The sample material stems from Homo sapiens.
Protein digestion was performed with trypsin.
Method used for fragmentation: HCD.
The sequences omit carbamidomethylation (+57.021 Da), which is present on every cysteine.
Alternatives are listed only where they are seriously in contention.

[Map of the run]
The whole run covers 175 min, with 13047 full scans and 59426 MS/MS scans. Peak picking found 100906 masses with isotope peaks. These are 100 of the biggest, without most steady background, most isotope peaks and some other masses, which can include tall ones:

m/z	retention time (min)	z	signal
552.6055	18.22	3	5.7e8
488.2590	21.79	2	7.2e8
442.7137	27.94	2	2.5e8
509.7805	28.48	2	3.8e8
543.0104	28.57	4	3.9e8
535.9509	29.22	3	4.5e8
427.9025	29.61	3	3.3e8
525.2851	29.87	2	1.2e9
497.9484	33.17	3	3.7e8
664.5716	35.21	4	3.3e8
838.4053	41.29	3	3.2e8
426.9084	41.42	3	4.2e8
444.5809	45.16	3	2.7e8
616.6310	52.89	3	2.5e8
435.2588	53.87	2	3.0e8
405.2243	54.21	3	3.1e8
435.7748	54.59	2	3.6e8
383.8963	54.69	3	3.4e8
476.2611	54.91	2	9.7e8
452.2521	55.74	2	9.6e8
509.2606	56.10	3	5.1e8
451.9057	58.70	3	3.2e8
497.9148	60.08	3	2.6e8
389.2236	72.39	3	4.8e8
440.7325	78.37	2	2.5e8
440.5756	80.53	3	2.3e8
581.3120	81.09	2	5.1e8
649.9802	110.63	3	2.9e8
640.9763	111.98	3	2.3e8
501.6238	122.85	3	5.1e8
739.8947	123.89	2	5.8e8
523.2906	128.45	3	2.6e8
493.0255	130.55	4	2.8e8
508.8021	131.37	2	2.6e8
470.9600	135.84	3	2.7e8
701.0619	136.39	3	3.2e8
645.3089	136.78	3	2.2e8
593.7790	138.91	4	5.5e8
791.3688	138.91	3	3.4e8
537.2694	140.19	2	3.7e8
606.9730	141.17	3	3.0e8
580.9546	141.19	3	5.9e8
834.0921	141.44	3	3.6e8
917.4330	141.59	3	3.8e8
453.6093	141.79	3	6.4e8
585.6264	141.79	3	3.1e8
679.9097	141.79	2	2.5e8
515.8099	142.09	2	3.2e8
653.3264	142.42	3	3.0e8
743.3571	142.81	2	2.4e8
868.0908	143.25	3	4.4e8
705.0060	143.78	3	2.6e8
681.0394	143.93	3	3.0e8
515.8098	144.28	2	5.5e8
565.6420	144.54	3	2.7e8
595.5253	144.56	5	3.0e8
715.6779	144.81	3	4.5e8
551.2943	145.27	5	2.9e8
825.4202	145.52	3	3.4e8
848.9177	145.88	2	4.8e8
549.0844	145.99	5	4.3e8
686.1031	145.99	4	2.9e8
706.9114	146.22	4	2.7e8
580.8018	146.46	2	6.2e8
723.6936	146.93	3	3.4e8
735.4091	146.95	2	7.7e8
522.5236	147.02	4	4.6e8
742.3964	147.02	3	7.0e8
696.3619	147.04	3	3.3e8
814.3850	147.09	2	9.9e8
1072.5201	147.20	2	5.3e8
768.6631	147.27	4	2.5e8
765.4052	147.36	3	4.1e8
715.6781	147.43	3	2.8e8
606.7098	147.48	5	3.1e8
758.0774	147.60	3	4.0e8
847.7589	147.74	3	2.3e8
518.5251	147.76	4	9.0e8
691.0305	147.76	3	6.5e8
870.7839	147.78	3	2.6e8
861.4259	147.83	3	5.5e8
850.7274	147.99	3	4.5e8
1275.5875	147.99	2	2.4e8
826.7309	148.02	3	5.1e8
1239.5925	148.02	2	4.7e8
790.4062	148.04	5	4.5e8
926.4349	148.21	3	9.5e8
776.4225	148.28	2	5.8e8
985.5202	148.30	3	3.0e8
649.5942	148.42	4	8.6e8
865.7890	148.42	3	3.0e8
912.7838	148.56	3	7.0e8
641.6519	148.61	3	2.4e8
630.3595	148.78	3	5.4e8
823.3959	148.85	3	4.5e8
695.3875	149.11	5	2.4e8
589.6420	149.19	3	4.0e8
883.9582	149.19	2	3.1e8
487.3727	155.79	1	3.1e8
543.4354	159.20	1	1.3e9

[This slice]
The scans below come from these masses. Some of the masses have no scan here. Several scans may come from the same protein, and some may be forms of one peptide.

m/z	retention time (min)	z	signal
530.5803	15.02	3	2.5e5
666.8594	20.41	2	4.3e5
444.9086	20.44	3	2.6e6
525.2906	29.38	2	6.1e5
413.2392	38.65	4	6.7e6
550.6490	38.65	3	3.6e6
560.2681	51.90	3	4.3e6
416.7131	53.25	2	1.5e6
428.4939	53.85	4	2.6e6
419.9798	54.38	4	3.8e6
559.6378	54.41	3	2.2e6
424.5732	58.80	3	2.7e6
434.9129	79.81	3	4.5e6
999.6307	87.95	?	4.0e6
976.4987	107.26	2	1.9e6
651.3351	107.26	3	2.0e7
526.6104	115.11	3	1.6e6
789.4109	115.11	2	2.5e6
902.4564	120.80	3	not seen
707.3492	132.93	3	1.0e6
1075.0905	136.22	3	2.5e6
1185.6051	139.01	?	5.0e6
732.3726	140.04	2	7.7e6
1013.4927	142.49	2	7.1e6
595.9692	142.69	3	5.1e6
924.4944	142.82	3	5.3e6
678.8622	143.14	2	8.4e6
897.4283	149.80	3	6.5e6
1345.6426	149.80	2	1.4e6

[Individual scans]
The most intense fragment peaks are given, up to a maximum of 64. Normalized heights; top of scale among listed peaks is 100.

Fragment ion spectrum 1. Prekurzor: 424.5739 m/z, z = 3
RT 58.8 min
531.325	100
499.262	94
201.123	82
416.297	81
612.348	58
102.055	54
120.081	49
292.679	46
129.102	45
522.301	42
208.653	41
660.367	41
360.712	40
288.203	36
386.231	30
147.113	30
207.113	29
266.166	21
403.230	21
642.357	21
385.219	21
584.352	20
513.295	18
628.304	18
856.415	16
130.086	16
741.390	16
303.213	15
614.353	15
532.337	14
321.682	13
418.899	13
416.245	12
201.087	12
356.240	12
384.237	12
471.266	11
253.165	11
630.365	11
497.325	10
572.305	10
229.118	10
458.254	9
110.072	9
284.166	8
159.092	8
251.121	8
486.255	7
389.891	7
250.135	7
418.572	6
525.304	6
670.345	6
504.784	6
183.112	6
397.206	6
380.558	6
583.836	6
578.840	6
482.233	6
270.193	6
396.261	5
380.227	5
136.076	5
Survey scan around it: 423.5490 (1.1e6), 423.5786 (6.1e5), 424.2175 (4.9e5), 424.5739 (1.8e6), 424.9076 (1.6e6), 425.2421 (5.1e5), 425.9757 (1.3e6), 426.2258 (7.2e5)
Labelled peaks:
* 147.11 = y1
* 303.21 = y2
* 416.30 = y3
* 208.65 = y3^2+
* 531.33 = y4
* 266.17 = y4^2+
* 660.37 = y5
* 522.30 = y8^2+
* 578.84 = y9^2+
* 386.23 = y9^3+
* 229.12 = b2
* 385.22 = b3
* 499.26 = b4
* 250.14 = b4^2+
* 612.35 = b5
* 741.39 = b6
* 856.42 = b7
* 129.10 = y1-H2O
* 130.09 = y1-NH3
* 642.36 = y5-H2O
* 321.68 = y5-H2O^2+
* 513.30 = y8-H2O^2+
* 482.23 = b4-NH3
* 201.12 = a2
* 471.27 = a4
* 584.35 = a5
* 418.57 = precursor-H2O^3+
* 418.90 = precursor-NH3^3+
* 270.19 = IR internal
* 384.24 = IRN internal
* 102.06 = imm(E)
Candidate sequences:
1) DIRNLEDIRK - 0.99
Source protein: Laminin subunit gamma-1 (LAMC1, P11047)

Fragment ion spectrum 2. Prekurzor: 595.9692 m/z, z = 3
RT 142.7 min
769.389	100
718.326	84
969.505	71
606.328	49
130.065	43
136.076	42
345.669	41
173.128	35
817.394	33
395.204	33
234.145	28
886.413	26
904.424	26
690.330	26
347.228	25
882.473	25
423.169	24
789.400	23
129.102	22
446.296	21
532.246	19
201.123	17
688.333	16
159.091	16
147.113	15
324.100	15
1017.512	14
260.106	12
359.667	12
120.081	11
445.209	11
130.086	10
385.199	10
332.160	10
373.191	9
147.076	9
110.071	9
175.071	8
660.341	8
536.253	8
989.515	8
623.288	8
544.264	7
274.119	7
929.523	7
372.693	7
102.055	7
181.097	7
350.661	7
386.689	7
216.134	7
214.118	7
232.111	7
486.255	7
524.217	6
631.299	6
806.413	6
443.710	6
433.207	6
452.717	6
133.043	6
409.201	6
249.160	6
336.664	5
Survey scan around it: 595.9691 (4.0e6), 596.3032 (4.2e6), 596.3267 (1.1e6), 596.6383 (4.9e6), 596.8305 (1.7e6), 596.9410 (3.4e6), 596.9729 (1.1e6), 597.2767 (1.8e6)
Labelled peaks:
* 147.11 = y1
* 234.15 = y2
* 347.23 = y3
* 446.30 = y4
* 606.33 = y5
* 769.39 = y6
* 385.20 = y6^2+
* 882.47 = y7
* 969.51 = y8
* 806.41 = y13^2+
* 175.07 = b2
* 532.25 = b5
* 718.33 = b6
* 359.67 = b6^2+
* 817.39 = b7
* 409.20 = b7^2+
* 904.42 = b8
* 452.72 = b8^2+
* 1017.51 = b9
* 129.10 = y1-H2O
* 130.09 = y1-NH3
* 216.13 = y2-H2O
* 350.66 = b6-H2O^2+
* 886.41 = b8-H2O
* 443.71 = b8-H2O^2+
* 147.08 = a2
* 690.33 = a6
* 789.40 = a7
* 989.52 = a9
* 173.13 = SL-CO internal
* 201.12 = SL internal
* 232.11 = CV-CO internal
* 260.11 = CV internal
* 274.12 = SW internal
* 324.10 = YC internal
* 373.19 = CVL internal
* 423.17 = YCV internal
* 524.22 = SLYC internal
* 536.25 = LYCV internal
* 544.26 = NRSW internal
* 133.04 = imm(C(cam))
* 136.08 = imm(Y)
* 159.09 = imm(W)
Candidate sequences:
1) SSNRSWVSLYCVLSK - 0.99
Source protein: Spectrin beta chain, non-erythrocytic 4 (SPTBN4, Q9H254)

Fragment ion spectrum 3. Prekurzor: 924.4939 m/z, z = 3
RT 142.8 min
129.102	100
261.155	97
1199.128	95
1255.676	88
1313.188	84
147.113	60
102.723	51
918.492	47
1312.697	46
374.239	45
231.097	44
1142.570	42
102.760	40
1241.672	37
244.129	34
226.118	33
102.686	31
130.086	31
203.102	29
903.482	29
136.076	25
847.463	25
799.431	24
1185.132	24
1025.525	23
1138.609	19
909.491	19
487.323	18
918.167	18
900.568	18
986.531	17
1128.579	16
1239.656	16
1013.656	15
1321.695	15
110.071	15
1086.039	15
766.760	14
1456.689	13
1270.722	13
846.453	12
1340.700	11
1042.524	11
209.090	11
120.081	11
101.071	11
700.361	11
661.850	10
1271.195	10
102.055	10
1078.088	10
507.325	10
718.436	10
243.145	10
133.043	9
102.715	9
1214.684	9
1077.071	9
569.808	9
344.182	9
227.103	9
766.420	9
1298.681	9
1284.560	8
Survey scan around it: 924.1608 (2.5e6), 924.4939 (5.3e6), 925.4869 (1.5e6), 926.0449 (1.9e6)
Labelled peaks:
* 147.11 = y1
* 261.16 = y2
* 374.24 = y3
* 487.32 = y4
* 900.57 = y8
* 1013.66 = y9
* 507.33 = y9^2+
* 766.42 = y13^2+
* 986.53 = y17^2+
* 847.46 = y22^3+
* 231.10 = b2
* 344.18 = b3
* 700.36 = b6
* 799.43 = b7
* 1025.53 = b9
* 1138.61 = b10
* 569.81 = b10^2+
* 1239.66 = b11
* 1340.70 = b12
* 1042.52 = b18^2+
* 1086.04 = b19^2+
* 1199.13 = b21^2+
* 1255.68 = b22^2+
* 1312.70 = b23^2+
* 129.10 = y1-H2O
* 130.09 = y1-NH3
* 243.15 = y2-H2O
* 244.13 = y2-NH3
* 661.85 = b12-H2O^2+
* 203.10 = a2
* 918.17 = precursor-H2O^3+
* 918.49 = precursor-NH3^3+
* 209.09 = PE-H2O internal
* 227.10 = PE internal
* 101.07 = imm(Q)
* 102.06 = imm(E)
* 133.04 = imm(C(cam))
* 1313.19 = b23^2+ isotope
Candidate sequences:
1) TELEARVPELTTCQELGRSLLLNK picked at isotope +1 - 0.99
Source protein: Spectrin beta chain, non-erythrocytic 4 (SPTBN4, Q9H254)

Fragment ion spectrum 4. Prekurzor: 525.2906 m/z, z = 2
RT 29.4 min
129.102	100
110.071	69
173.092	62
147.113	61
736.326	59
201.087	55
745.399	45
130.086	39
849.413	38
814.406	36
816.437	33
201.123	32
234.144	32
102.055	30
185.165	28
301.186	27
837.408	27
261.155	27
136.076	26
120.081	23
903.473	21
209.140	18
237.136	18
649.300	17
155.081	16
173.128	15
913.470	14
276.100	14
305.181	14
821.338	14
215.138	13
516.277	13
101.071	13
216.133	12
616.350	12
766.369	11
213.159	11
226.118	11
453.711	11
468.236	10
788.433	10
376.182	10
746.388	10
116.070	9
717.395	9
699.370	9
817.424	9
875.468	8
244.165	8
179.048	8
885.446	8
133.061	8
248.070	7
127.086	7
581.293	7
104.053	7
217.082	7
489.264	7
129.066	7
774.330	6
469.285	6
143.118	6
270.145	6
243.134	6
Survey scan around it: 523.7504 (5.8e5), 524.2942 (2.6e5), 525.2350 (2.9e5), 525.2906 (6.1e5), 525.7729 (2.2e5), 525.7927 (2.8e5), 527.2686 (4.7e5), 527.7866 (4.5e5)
Labelled peaks:
* 147.11 = y1
* 234.14 = y2
* 305.18 = y3
* 581.29 = y5
* 469.29 = b4
* 616.35 = b5
* 745.40 = b6
* 816.44 = b7
* 903.47 = b8
* 129.10 = y1-H2O
* 130.09 = y1-NH3
* 216.13 = y2-H2O
* 885.45 = b8-H2O
* 875.47 = a8
* 516.28 = precursor-H2O^2+
* 101.07 = imm(Q)
* 102.06 = imm(E)
* 120.08 = imm(F)
Candidate sequences:
1) ARQLFEASK - 0.99
Source protein: Spectrin beta chain, non-erythrocytic 4 (SPTBN4, Q9H254)

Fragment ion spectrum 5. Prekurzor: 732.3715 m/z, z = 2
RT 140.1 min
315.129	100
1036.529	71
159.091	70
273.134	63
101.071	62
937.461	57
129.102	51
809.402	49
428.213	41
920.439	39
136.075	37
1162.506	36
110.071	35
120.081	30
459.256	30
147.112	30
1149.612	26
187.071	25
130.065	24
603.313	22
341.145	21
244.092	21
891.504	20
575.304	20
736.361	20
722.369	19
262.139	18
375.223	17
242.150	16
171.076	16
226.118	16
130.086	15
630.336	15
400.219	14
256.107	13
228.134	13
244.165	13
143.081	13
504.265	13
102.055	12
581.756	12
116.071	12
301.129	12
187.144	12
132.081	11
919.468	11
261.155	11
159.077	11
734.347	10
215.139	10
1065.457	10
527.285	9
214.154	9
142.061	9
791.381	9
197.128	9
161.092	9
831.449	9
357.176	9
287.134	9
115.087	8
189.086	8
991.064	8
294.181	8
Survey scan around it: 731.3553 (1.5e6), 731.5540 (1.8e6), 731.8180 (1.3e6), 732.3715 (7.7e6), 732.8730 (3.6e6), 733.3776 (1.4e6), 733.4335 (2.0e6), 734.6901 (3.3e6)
Labelled peaks:
* 147.11 = y1
* 262.14 = y2
* 375.22 = y3
* 504.27 = y4
* 575.30 = y5
* 722.37 = y6
* 809.40 = y7
* 937.46 = y8
* 1036.53 = y9
* 1149.61 = y10
* 187.07 = b2
* 315.13 = b3
* 428.21 = b4
* 527.29 = b5
* 129.10 = y1-H2O
* 130.09 = y1-NH3
* 920.44 = y8-NH3
* 630.34 = y11-H2O^2+
* 159.08 = a2
* 287.13 = a3
* 400.22 = a4
* 214.15 = QL-CO internal
* 228.13 = VQ internal
* 242.15 = QL internal
* 244.09 = DQ internal
* 357.18 = DQL internal
* 101.07 = imm(Q)
* 102.06 = imm(E)
* 120.08 = imm(F)
Candidate sequences:
1) ADQLVQSFAELDK - 0.99
Source protein: Spectrin beta chain, non-erythrocytic 4 (SPTBN4, Q9H254)

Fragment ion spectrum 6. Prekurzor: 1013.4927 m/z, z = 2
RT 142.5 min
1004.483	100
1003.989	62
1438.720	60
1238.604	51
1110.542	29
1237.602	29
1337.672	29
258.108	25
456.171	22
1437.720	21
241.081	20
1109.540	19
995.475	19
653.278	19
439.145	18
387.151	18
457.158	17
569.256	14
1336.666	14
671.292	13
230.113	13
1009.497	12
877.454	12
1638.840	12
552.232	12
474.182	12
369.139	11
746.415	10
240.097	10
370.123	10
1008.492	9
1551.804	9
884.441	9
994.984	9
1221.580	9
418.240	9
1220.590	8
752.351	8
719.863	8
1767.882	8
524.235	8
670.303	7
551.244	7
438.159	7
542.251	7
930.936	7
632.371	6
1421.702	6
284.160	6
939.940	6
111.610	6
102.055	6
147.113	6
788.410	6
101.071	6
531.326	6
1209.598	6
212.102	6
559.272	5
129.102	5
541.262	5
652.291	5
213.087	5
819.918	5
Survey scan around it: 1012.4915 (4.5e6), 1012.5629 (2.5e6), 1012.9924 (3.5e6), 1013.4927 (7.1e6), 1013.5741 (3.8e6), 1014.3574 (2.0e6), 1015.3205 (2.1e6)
Labelled peaks:
* 147.11 = y1
* 418.24 = y3
* 531.33 = y4
* 632.37 = y5
* 746.42 = y6
* 877.45 = y7
* 1008.49 = y8
* 1109.54 = y9
* 1237.60 = y10
* 1336.67 = y11
* 1437.72 = y12
* 258.11 = b2
* 387.15 = b3
* 474.18 = b4
* 129.10 = y1-H2O
* 939.94 = y16-NH3^2+
* 240.10 = b2-H2O
* 241.08 = b2-NH3
* 369.14 = b3-H2O
* 370.12 = b3-NH3
* 456.17 = b4-H2O
* 457.16 = b4-NH3
* 569.26 = b5-H2O
* 670.30 = b6-H2O
* 671.29 = b6-NH3
* 101.07 = a1
* 230.11 = a2
* 102.06 = imm(E)
* 1009.50 = y8 isotope
* 1110.54 = y9 isotope
* 1238.60 = y10 isotope
* 1337.67 = y11 isotope
* 1438.72 = y12 isotope
Candidate sequences:
1) QEESITVQTMMNTLRDK picked at isotope +2 - 0.65
2) QEESITVQ[+0.9840]TMMNTLRDK picked at isotope +1 - 0.35
Source protein: Secernin-1 (SCRN1, Q12765)

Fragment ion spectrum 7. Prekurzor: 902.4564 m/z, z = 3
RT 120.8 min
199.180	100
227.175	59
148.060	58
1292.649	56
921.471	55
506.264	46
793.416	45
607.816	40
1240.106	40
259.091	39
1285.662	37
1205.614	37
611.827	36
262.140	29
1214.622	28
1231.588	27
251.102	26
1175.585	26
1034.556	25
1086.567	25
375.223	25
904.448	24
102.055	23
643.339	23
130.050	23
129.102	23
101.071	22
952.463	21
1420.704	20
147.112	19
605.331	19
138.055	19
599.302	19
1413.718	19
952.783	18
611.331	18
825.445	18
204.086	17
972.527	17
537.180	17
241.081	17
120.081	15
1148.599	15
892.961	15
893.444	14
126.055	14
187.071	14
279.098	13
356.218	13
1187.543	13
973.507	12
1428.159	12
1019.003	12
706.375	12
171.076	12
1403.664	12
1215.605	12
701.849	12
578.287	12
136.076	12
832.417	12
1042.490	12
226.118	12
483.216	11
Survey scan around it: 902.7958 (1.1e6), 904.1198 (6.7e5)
Labelled peaks:
* 147.11 = y1
* 262.14 = y2
* 375.22 = y3
* 506.26 = y4
* 605.33 = y5
* 706.38 = y6
* 793.42 = y7
* 921.47 = y8
* 1034.56 = y9
* 1148.60 = y10
* 1205.61 = y11
* 1292.65 = y12
* 1420.70 = y13
* 1019.00 = y18^2+
* 1175.59 = y21^2+
* 1240.11 = y22^2+
* 227.18 = b2
* 356.22 = b3
* 825.45 = b7
* 972.53 = b8
* 1086.57 = b9
* 1214.62 = b10
* 607.82 = b10^2+
* 1285.66 = b11
* 643.34 = b11^2+
* 1413.72 = b12
* 892.96 = b16^2+
* 129.10 = y1-H2O
* 904.45 = y8-NH3
* 1403.66 = y13-NH3
* 701.85 = y13-H2O^2+
* 1231.59 = y22-NH3^2+
* 599.30 = b10-NH3^2+
* 199.18 = a2
* 101.07 = imm(Q)
* 102.06 = imm(E)
* 120.08 = imm(F)
Candidate sequences:
1) ILENAQRFNQAQSGNIQSTVMLDK - 0.99
Source protein: Signal transducer and activator of transcription 1-alpha/beta (STAT1, P42224)

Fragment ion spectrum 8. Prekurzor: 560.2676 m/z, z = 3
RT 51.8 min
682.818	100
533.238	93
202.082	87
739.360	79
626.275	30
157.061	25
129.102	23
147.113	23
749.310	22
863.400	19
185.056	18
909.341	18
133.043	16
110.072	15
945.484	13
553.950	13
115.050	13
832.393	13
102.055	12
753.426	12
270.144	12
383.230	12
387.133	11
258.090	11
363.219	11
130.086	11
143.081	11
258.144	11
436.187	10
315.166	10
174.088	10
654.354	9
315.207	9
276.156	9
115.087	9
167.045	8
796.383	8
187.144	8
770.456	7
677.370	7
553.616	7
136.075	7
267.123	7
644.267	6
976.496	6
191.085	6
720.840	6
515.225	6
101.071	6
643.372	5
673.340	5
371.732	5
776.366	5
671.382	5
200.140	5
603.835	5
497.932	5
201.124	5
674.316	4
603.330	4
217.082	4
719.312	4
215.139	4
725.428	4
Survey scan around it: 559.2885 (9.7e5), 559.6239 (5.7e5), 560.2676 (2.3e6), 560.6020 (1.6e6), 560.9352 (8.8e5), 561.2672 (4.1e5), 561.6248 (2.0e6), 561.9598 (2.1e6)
Labelled peaks:
* 147.11 = y1
* 276.16 = y2
* 436.19 = y3
* 533.24 = y4
* 267.12 = y4^2+
* 749.31 = y6
* 909.34 = y7
* 626.28 = y10^2+
* 682.82 = y11^2+
* 739.36 = y12^2+
* 796.38 = y13^2+
* 202.08 = b2
* 315.17 = b3
* 671.38 = b6
* 770.46 = b7
* 129.10 = y1-H2O
* 130.09 = y1-NH3
* 258.14 = y2-H2O
* 515.23 = y4-H2O
* 644.27 = y5-H2O
* 185.06 = b2-NH3
* 654.35 = b6-NH3
* 753.43 = b7-NH3
* 174.09 = a2
* 217.08 = SE internal
* 258.09 = PC internal
* 387.13 = EPC internal
* 102.06 = imm(E)
* 133.04 = imm(C(cam))
Candidate sequences:
1) SNIIRSVCSEPCEK - 0.99
Source protein: Metabotropic glutamate receptor 5 (GRM5, P41594)

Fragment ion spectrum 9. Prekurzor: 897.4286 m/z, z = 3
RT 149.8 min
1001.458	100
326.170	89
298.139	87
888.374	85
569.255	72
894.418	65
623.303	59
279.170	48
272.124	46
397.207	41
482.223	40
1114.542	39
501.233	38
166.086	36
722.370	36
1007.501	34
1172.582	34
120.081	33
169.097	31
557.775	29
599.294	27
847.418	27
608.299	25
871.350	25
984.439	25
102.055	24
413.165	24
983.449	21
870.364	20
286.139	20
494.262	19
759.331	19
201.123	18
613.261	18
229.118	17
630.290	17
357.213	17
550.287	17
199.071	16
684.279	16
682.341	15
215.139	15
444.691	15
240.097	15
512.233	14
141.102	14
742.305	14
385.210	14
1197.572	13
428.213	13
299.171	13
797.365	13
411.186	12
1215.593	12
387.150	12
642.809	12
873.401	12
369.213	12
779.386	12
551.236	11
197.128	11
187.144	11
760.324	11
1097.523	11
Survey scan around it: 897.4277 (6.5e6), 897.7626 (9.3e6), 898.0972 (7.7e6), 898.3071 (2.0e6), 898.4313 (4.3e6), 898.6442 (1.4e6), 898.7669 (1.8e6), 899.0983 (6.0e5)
Labelled peaks:
* 166.09 = y1
* 279.17 = y2
* 550.29 = y5
* 847.42 = y8
* 1172.58 = y11
* 299.17 = b3
* 428.21 = b4
* 630.29 = b6
* 759.33 = b7
* 888.37 = b8
* 1001.46 = b9
* 1114.54 = b10
* 1215.59 = b11
* 411.19 = b4-NH3
* 482.22 = b5-NH3
* 613.26 = b6-NH3
* 742.31 = b7-NH3
* 870.36 = b8-H2O
* 871.35 = b8-NH3
* 983.45 = b9-H2O
* 984.44 = b9-NH3
* 1097.52 = b10-NH3
* 1197.57 = b11-H2O
* 272.12 = VGD internal
* 286.14 = EVG internal
* 298.14 = PAE internal
* 326.17 = PLD internal
* 385.21 = VGDL internal
* 397.21 = LDPA internal
* 413.17 = DPAE internal
* 494.26 = PLDPA internal
* 569.26 = PAEVGD internal
* 623.30 = PLDPAE internal
* 102.06 = imm(E)
* 120.08 = imm(F)
Candidate sequences:
1) QGLEAMEEILTSSEPLDPAEVGDLF - 0.99
Source protein: Secernin-1 (SCRN1, Q12765)

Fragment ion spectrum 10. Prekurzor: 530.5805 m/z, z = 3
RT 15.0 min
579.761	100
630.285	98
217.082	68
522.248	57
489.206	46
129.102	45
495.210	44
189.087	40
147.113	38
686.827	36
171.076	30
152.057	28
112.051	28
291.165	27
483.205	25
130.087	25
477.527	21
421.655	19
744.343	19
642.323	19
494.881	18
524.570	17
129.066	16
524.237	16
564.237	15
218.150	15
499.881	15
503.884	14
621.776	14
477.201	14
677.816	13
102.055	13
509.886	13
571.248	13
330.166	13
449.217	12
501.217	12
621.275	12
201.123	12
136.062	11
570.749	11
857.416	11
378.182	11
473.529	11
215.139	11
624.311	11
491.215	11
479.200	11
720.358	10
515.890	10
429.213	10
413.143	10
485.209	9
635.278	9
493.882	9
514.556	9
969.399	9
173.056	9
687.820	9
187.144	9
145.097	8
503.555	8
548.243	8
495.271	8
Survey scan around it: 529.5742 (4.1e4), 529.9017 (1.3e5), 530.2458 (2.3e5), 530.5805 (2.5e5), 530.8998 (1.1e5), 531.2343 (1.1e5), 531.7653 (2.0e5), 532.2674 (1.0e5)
Labelled peaks:
* 147.11 = y1
* 291.17 = y3
* 720.36 = y7
* 857.42 = y8
* 429.21 = y8^2+
* 522.25 = y10^2+
* 579.76 = y11^2+
* 630.29 = y12^2+
* 686.83 = y13^2+
* 744.34 = y14^2+
* 217.08 = b2
* 330.17 = b3
* 129.10 = y1-H2O
* 130.09 = y1-NH3
* 570.75 = y11-H2O^2+
* 571.25 = y11-NH3^2+
* 621.28 = y12-H2O^2+
* 621.78 = y12-NH3^2+
* 677.82 = y13-H2O^2+
* 189.09 = a2
* 524.24 = precursor-H2O^3+
* 524.57 = precursor-NH3^3+
* 173.06 = N[+0.9840]G internal
* 187.14 = LT-CO internal
* 215.14 = LT internal
* 102.06 = imm(E)
Candidate sequences:
1) TDLTN[+0.9840]GEHARSDSGK picked at isotope +1 - 0.90
Source protein: Brefeldin A-inhibited guanine nucleotide-exchange protein 2 (ARFGEF2, Q9Y6D5)

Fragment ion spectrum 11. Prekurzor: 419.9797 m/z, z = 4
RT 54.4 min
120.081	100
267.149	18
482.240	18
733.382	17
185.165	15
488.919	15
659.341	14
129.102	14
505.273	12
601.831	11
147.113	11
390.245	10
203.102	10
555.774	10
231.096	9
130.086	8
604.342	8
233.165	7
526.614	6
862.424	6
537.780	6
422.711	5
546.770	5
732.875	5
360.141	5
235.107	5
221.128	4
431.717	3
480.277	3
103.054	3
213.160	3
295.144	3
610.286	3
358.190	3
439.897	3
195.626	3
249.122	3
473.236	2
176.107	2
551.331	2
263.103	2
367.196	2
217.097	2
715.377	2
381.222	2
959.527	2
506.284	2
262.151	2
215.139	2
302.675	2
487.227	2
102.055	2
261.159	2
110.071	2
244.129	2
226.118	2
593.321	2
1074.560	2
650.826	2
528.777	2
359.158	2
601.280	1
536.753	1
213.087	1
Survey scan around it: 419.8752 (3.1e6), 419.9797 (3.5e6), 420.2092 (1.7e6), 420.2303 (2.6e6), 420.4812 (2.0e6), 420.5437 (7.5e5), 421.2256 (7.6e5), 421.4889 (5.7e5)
Labelled peaks:
* 147.11 = y1
* 959.53 = y8
* 1074.56 = y9
* 537.78 = y9^2+
* 601.83 = y10^2+
* 659.34 = y11^2+
* 439.90 = y11^3+
* 732.88 = y12^2+
* 488.92 = y12^3+
* 526.61 = y13^3+
* 213.16 = b2
* 129.10 = y1-H2O
* 130.09 = y1-NH3
* 528.78 = y9-H2O^2+
* 650.83 = y11-NH3^2+
* 185.17 = a2
* 233.17 = LF-CO internal
* 235.11 = FD-CO internal
* 244.13 = DK internal
* 261.16 = LF internal
* 263.10 = FD internal
* 359.16 = DKD internal
* 102.06 = imm(E)
* 120.08 = imm(F)
Candidate sequences:
1) VLFDKDVNERNTVK - 0.99
Source protein: Signal transducer and activator of transcription 1-alpha/beta (STAT1, P42224)
Further peaks fit a co-eluting peptide: FFTEEVDSRK (3+), giving b2 295.14, y3 390.25, y4 505.27, y5 604.34, y6 733.38, y7 862.42

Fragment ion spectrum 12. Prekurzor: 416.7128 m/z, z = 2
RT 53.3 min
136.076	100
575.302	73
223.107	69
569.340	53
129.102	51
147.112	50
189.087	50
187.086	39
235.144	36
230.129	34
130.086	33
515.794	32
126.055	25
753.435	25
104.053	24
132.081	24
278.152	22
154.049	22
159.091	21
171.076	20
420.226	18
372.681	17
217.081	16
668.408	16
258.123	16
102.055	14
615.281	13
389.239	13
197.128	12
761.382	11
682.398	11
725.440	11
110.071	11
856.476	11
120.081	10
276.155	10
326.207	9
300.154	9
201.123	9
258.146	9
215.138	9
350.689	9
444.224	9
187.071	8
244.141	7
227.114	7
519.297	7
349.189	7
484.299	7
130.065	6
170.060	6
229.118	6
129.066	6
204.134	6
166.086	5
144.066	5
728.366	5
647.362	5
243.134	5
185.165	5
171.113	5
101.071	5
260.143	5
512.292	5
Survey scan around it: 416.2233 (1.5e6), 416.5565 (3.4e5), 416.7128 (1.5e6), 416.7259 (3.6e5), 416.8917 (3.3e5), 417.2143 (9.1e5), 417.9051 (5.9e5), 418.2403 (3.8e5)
Labelled peaks:
* 147.11 = y1
* 276.16 = y2
* 389.24 = y3
* 575.30 = y5
* 761.38 = y6
* 258.12 = b2
* 129.10 = y1-H2O
* 130.09 = y1-NH3
* 258.15 = y2-H2O
* 372.68 = y6-NH3^2+
* 230.13 = a2
* 300.15 = GEL internal
* 102.06 = imm(E)
* 159.09 = imm(W)
Candidate sequences:
1) AWGELEK - 0.98
Source protein: Spectrin beta chain, non-erythrocytic 4 (SPTBN4, Q9H254)

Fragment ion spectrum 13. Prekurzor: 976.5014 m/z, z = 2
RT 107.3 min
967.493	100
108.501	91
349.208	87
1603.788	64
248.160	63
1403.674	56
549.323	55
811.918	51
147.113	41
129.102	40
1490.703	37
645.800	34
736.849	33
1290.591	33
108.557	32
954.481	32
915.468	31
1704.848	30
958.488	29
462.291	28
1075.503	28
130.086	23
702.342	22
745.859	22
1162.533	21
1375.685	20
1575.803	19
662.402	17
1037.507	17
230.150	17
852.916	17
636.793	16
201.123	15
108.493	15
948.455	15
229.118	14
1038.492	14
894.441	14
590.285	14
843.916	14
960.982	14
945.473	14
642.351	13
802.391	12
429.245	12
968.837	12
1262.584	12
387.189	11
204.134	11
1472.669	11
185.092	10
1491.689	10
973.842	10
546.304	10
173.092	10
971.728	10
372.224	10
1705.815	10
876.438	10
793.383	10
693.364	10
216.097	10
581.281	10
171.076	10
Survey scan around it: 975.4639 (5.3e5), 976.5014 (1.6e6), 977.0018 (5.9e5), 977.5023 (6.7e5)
Labelled peaks:
* 147.11 = y1
* 248.16 = y2
* 349.21 = y3
* 462.29 = y4
* 549.32 = y5
* 662.40 = y6
* 811.92 = y14^2+
* 876.44 = y15^2+
* 201.12 = b2
* 387.19 = b4
* 642.35 = b6
* 802.39 = b7
* 915.47 = b8
* 1075.50 = b9
* 1162.53 = b10
* 1290.59 = b11
* 645.80 = b11^2+
* 1403.67 = b12
* 702.34 = b12^2+
* 1490.70 = b13
* 745.86 = b13^2+
* 1603.79 = b14
* 1704.85 = b15
* 852.92 = b15^2+
* 129.10 = y1-H2O
* 130.09 = y1-NH3
* 230.15 = y2-H2O
* 636.79 = b11-H2O^2+
* 736.85 = b13-H2O^2+
* 793.38 = b14-H2O^2+
* 843.92 = b15-H2O^2+
* 894.44 = b16-H2O^2+
* 1375.69 = a12
* 1575.80 = a14
* 967.49 = precursor-H2O^2+
* 216.10 = SQ internal
Candidate sequences:
1) VTEGVRCICSQLSLTTK - 0.99
Source protein: Secernin-1 (SCRN1, Q12765)

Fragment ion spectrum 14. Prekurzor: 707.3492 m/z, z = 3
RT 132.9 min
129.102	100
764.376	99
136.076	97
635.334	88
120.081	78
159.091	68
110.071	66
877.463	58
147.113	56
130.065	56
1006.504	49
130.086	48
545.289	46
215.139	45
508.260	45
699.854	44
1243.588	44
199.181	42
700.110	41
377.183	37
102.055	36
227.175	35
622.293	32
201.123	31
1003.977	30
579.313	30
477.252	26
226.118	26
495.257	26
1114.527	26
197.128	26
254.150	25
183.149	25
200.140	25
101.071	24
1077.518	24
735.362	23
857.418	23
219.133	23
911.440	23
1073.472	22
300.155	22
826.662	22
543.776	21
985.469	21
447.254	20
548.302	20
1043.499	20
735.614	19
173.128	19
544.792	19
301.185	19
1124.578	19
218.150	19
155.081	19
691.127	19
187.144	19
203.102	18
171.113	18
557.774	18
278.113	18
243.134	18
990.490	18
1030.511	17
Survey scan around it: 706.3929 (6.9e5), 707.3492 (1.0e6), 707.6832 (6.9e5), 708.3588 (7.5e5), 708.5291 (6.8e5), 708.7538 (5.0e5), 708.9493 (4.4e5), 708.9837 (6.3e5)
Labelled peaks:
* 147.11 = y1
* 218.15 = y2
* 447.25 = y4
* 548.30 = y5
* 635.33 = y6
* 764.38 = y7
* 877.46 = y8
* 1006.50 = y9
* 1003.98 = y17^2+
* 171.11 = b2
* 300.16 = b3
* 857.42 = b7
* 1043.50 = b8
* 1114.53 = b9
* 557.77 = b9^2+
* 1243.59 = b10
* 622.29 = b10^2+
* 129.10 = y1-H2O
* 130.09 = y1-NH3
* 200.14 = y2-H2O
* 201.12 = y2-NH3
* 101.07 = imm(Q)
* 102.06 = imm(E)
* 159.09 = imm(W)
Candidate sequences:
1) LGEIRQCWAELESTTQAK - 0.99
Source protein: Spectrin beta chain, non-erythrocytic 4 (SPTBN4, Q9H254)

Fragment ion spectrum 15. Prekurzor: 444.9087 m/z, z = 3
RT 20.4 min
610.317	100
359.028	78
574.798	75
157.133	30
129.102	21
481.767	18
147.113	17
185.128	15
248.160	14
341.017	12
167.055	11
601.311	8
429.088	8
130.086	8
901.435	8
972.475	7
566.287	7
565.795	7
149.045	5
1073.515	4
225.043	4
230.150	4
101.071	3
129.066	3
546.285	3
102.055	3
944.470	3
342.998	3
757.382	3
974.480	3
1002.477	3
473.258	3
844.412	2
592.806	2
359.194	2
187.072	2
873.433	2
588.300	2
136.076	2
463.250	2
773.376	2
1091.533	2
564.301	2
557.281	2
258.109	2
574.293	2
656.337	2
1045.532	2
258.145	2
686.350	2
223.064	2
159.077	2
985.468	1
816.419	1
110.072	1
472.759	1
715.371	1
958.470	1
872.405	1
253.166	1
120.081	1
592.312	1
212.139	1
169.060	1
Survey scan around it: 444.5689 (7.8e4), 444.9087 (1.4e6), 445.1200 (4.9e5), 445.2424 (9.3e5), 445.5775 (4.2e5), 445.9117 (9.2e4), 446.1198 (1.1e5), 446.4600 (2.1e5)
Labelled peaks:
* 147.11 = y1
* 248.16 = y2
* 463.25 = y4
* 564.30 = y5
* 481.77 = y8^2+
* 546.29 = y9^2+
* 574.80 = y10^2+
* 610.32 = y11^2+
* 185.13 = b2
* 129.10 = y1-H2O
* 130.09 = y1-NH3
* 230.15 = y2-H2O
* 359.19 = y3-NH3
* 472.76 = y8-H2O^2+
* 473.26 = y8-NH3^2+
* 565.80 = y10-H2O^2+
* 566.29 = y10-NH3^2+
* 601.31 = y11-H2O^2+
* 157.13 = a2
* 129.07 = AG internal
* 159.08 = GE-CO internal
* 169.06 = GE-H2O internal
* 187.07 = GE internal
* 258.11 = AGE internal
* 101.07 = imm(Q)
* 102.06 = imm(E)
Candidate sequences:
1) LAGEIRETSQTK - 0.99
Source protein: AP-2 complex subunit sigma (AP2S1, P53680)

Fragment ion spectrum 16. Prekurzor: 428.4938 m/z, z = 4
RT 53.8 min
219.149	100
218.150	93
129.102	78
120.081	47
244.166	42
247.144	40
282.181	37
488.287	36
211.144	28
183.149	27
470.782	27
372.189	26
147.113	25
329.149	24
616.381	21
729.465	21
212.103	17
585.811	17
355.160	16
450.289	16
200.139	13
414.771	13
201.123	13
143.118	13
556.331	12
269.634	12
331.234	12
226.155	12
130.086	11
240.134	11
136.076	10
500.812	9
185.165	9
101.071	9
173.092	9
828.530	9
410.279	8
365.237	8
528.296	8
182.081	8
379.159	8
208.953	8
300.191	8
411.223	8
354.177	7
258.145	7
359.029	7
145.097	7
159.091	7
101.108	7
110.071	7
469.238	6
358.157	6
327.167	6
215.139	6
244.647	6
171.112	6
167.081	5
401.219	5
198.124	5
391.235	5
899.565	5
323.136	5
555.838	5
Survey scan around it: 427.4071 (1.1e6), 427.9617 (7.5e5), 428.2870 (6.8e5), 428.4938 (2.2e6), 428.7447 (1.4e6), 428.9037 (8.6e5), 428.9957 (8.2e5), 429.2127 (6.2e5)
Labelled peaks:
* 147.11 = y1
* 244.17 = y2
* 391.24 = y3
* 488.29 = y4
* 244.65 = y4^2+
* 616.38 = y5
* 729.47 = y6
* 365.24 = y6^2+
* 828.53 = y7
* 414.77 = y7^2+
* 899.57 = y8
* 450.29 = y8^2+
* 500.81 = y9^2+
* 528.30 = y14^3+
* 258.15 = b2
* 372.19 = b3
* 469.24 = b4
* 129.10 = y1-H2O
* 130.09 = y1-NH3
* 226.16 = y2-H2O
* 555.84 = y10-H2O^2+
* 556.33 = y10-NH3^2+
* 240.13 = b2-H2O
* 354.18 = b3-H2O
* 355.16 = b3-NH3
* 101.11 = a1
* 101.07 = imm(Q)
* 120.08 = imm(F)
Candidate sequences:
1) KENPNQTAVIKPFPK - 0.99
Source protein: Metabotropic glutamate receptor 5 (GRM5, P41594)

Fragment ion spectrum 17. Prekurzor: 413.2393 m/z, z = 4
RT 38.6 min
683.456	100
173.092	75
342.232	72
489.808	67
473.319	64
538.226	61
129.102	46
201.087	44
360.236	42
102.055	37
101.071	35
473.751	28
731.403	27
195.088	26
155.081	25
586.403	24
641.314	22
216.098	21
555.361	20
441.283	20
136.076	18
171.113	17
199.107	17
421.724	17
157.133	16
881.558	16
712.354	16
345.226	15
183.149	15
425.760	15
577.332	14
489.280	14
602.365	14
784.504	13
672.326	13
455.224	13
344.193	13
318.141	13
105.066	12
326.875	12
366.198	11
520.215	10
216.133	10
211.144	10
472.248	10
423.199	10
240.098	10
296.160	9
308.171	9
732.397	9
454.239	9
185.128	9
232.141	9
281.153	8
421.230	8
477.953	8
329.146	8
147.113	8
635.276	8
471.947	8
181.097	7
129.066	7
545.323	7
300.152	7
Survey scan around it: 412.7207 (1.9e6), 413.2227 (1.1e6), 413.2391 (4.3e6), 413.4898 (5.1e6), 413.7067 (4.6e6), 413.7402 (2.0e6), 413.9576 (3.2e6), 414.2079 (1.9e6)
Labelled peaks:
* 147.11 = y1
* 360.24 = y3
* 473.32 = y4
* 586.40 = y5
* 683.46 = y6
* 342.23 = y6^2+
* 784.50 = y7
* 881.56 = y8
* 441.28 = y8^2+
* 489.81 = y9^2+
* 326.88 = y9^3+
* 201.09 = b2
* 329.15 = b3
* 672.33 = b6
* 129.10 = y1-H2O
* 545.32 = y10-NH3^2+
* 173.09 = a2
* 171.11 = LG internal
* 181.10 = PT-H2O internal
* 183.15 = PL-CO internal
* 199.11 = PT internal
* 211.14 = PL internal
* 216.10 = QS internal
* 216.13 = SK internal
* 296.16 = PPT internal
* 344.19 = QSK internal
* 472.25 = QSKQ internal
* 101.07 = imm(Q)
* 102.06 = imm(E)
Candidate sequences:
1) AEQSKQPPTPLLGRK - 0.99
Source protein: Spectrin beta chain, non-erythrocytic 4 (SPTBN4, Q9H254)

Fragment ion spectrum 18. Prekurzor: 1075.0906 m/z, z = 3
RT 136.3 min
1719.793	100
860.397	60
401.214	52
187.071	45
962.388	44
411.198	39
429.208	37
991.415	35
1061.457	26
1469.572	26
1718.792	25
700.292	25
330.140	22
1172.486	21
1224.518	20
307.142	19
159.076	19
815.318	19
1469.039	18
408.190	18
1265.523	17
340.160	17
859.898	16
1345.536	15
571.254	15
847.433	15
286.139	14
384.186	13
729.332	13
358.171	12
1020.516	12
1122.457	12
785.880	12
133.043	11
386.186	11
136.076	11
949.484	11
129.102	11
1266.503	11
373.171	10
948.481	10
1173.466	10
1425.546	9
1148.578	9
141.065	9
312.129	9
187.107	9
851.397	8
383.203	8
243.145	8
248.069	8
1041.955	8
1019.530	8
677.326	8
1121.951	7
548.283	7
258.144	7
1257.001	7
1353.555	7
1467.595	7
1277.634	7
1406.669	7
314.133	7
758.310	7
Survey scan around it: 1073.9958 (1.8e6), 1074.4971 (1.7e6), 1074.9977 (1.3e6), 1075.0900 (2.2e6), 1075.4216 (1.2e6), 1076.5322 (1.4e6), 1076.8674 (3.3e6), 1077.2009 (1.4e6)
Labelled peaks:
* 307.14 = y2
* 408.19 = y3
* 571.25 = y4
* 700.29 = y5
* 815.32 = y6
* 962.39 = y7
* 1061.46 = y8
* 1224.52 = y9
* 1353.56 = y10
* 1467.60 = y11
* 991.42 = y15^2+
* 1121.95 = y17^2+
* 1172.49 = y18^2+
* 1265.52 = y19^2+
* 1345.54 = y20^2+
* 1425.55 = y21^2+
* 187.07 = b2
* 286.14 = b3
* 373.17 = b4
* 129.10 = y1-H2O
* 1257.00 = y19-NH3^2+
* 159.08 = a2
* 258.14 = a3
* 386.19 = PCK internal
* 758.31 = PCKENE internal
* 133.04 = imm(C(cam))
* 136.08 = imm(Y)
* 1122.46 = y17^2+ isotope
Candidate sequences:
1) GEVSCCWTCTPCKENEYVFDEYTCK picked at isotope +1 - 0.99
Source protein: Metabotropic glutamate receptor 5 (GRM5, P41594)

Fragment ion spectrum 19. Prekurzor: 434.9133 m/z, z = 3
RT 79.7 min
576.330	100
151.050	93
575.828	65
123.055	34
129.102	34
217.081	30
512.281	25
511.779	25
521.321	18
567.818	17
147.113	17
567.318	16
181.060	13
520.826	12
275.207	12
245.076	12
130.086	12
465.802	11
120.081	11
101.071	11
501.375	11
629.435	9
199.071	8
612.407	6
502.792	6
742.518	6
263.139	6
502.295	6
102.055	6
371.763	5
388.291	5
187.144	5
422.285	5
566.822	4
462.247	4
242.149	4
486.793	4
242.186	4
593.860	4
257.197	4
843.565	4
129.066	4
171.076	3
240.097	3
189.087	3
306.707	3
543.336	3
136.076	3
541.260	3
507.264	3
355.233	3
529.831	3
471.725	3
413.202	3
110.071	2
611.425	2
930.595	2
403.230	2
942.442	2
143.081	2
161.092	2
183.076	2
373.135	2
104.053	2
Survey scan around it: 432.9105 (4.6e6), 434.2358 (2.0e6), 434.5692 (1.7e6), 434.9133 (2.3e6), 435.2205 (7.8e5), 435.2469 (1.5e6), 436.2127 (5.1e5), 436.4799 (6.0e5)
Labelled peaks:
* 147.11 = y1
* 275.21 = y2
* 388.29 = y3
* 501.38 = y4
* 629.44 = y5
* 742.52 = y6
* 371.76 = y6^2+
* 843.57 = y7
* 422.29 = y7^2+
* 930.60 = y8
* 465.80 = y8^2+
* 529.83 = y9^2+
* 245.08 = b2
* 373.14 = b3
* 129.10 = y1-H2O
* 130.09 = y1-NH3
* 257.20 = y2-H2O
* 612.41 = y5-NH3
* 306.71 = y5-NH3^2+
* 520.83 = y9-H2O^2+
* 521.32 = y9-NH3^2+
* 217.08 = a2
* 355.23 = LQL internal
* 101.07 = imm(Q)
* 102.06 = imm(E)
Candidate sequences:
1) DEQSTLQLLKK - 0.99
Source protein: Spectrin beta chain, non-erythrocytic 4 (SPTBN4, Q9H254)

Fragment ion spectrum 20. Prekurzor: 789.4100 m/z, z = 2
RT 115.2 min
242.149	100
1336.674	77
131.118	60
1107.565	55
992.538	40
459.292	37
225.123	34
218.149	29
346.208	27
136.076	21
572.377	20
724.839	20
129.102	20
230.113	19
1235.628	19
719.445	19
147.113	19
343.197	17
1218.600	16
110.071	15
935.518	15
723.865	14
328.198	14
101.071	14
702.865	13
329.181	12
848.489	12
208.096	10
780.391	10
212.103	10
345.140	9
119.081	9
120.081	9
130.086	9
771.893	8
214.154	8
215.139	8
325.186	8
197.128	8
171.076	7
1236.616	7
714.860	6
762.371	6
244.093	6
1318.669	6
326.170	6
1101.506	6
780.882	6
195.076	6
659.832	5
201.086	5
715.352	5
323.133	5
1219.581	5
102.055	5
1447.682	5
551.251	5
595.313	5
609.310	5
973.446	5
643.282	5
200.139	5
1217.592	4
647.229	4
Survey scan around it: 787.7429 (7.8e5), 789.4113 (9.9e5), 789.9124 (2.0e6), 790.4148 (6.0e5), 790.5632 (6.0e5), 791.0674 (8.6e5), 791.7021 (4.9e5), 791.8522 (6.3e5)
Labelled peaks:
* 147.11 = y1
* 218.15 = y2
* 346.21 = y3
* 459.29 = y4
* 572.38 = y5
* 719.45 = y6
* 848.49 = y7
* 935.52 = y8
* 992.54 = y9
* 1107.57 = y10
* 1235.63 = y11
* 1336.67 = y12
* 242.15 = b2
* 343.20 = b3
* 129.10 = y1-H2O
* 130.09 = y1-NH3
* 200.14 = y2-H2O
* 328.20 = y3-H2O
* 329.18 = y3-NH3
* 1218.60 = y11-NH3
* 609.31 = y11-H2O^2+
* 1318.67 = y12-H2O
* 659.83 = y12-H2O^2+
* 723.87 = y13-H2O^2+
* 225.12 = b2-NH3
* 325.19 = b3-H2O
* 326.17 = b3-NH3
* 214.15 = a2
* 212.10 = QT-H2O internal
* 230.11 = QT internal
* 244.09 = QD internal
* 345.14 = TQD internal
* 101.07 = imm(Q)
* 102.06 = imm(E)
* 120.08 = imm(F)
Candidate sequences:
1) LQTQDGSEFLLQAK - 0.99
Source protein: Spectrin beta chain, non-erythrocytic 4 (SPTBN4, Q9H254)

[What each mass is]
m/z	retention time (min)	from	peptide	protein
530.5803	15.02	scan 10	TDLTN[+0.9840]GEHARSDSGK picked at isotope +1	ARFGEF2
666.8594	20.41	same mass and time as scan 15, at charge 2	LAGEIRETSQTK	AP2S1
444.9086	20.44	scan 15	LAGEIRETSQTK	AP2S1
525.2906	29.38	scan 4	ARQLFEASK	SPTBN4
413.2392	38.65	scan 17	AEQSKQPPTPLLGRK	SPTBN4
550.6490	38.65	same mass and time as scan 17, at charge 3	AEQSKQPPTPLLGRK	SPTBN4
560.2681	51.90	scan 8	SNIIRSVCSEPCEK	GRM5
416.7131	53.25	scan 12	AWGELEK	SPTBN4
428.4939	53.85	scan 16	KENPNQTAVIKPFPK	GRM5
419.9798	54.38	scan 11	VLFDKDVNERNTVK	STAT1
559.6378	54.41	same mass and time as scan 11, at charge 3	VLFDKDVNERNTVK	STAT1
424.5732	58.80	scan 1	DIRNLEDIRK	LAMC1
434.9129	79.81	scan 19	DEQSTLQLLKK	SPTBN4
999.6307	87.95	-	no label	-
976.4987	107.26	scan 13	VTEGVRCICSQLSLTTK	SCRN1
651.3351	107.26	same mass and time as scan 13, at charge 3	VTEGVRCICSQLSLTTK	SCRN1
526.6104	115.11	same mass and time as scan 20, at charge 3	LQTQDGSEFLLQAK	SPTBN4
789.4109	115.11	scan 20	LQTQDGSEFLLQAK	SPTBN4
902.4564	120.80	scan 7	ILENAQRFNQAQSGNIQSTVMLDK	STAT1
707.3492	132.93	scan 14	LGEIRQCWAELESTTQAK	SPTBN4
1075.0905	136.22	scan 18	GEVSCCWTCTPCKENEYVFDEYTCK picked at isotope +1	GRM5
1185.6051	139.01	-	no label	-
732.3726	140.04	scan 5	ADQLVQSFAELDK	SPTBN4
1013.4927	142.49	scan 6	QEESITVQTMMNTLRDK picked at isotope +2 (uncertain)	SCRN1
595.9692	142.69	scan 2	SSNRSWVSLYCVLSK	SPTBN4
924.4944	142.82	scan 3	TELEARVPELTTCQELGRSLLLNK picked at isotope +1	SPTBN4
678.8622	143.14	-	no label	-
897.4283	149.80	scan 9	QGLEAMEEILTSSEPLDPAEVGDLF	SCRN1
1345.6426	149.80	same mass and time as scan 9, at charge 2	QGLEAMEEILTSSEPLDPAEVGDLF	SCRN1

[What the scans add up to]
- Scans 2, 3, 4, 5, 12, 14, 17, 19 and 20: 9 peptides of Spectrin beta chain, non-erythrocytic 4 (SPTBN4, Q9H254). These scans cover residues 402-408, 1385-1424, 1652-1662, 1989-2012, 2118-2132, 2437-2451 and 2497-2510 of its 2564 residues.
- Scans 6, 9 and 13: 3 peptides of Secernin-1 (SCRN1, Q12765). These scans cover residues 180-196, 245-261 and 378-402 of its 414 residues.
- Scans 7 and 11: 2 peptides of Signal transducer and activator of transcription 1-alpha/beta (STAT1, P42224). These scans cover residues 115-138 and 362-375 of its 750 residues.
- Scans 8, 16 and 18: 3 peptides of Metabotropic glutamate receptor 5 (GRM5, P41594). These scans cover residues 504-517, 526-550 and 940-954 of its 1212 residues.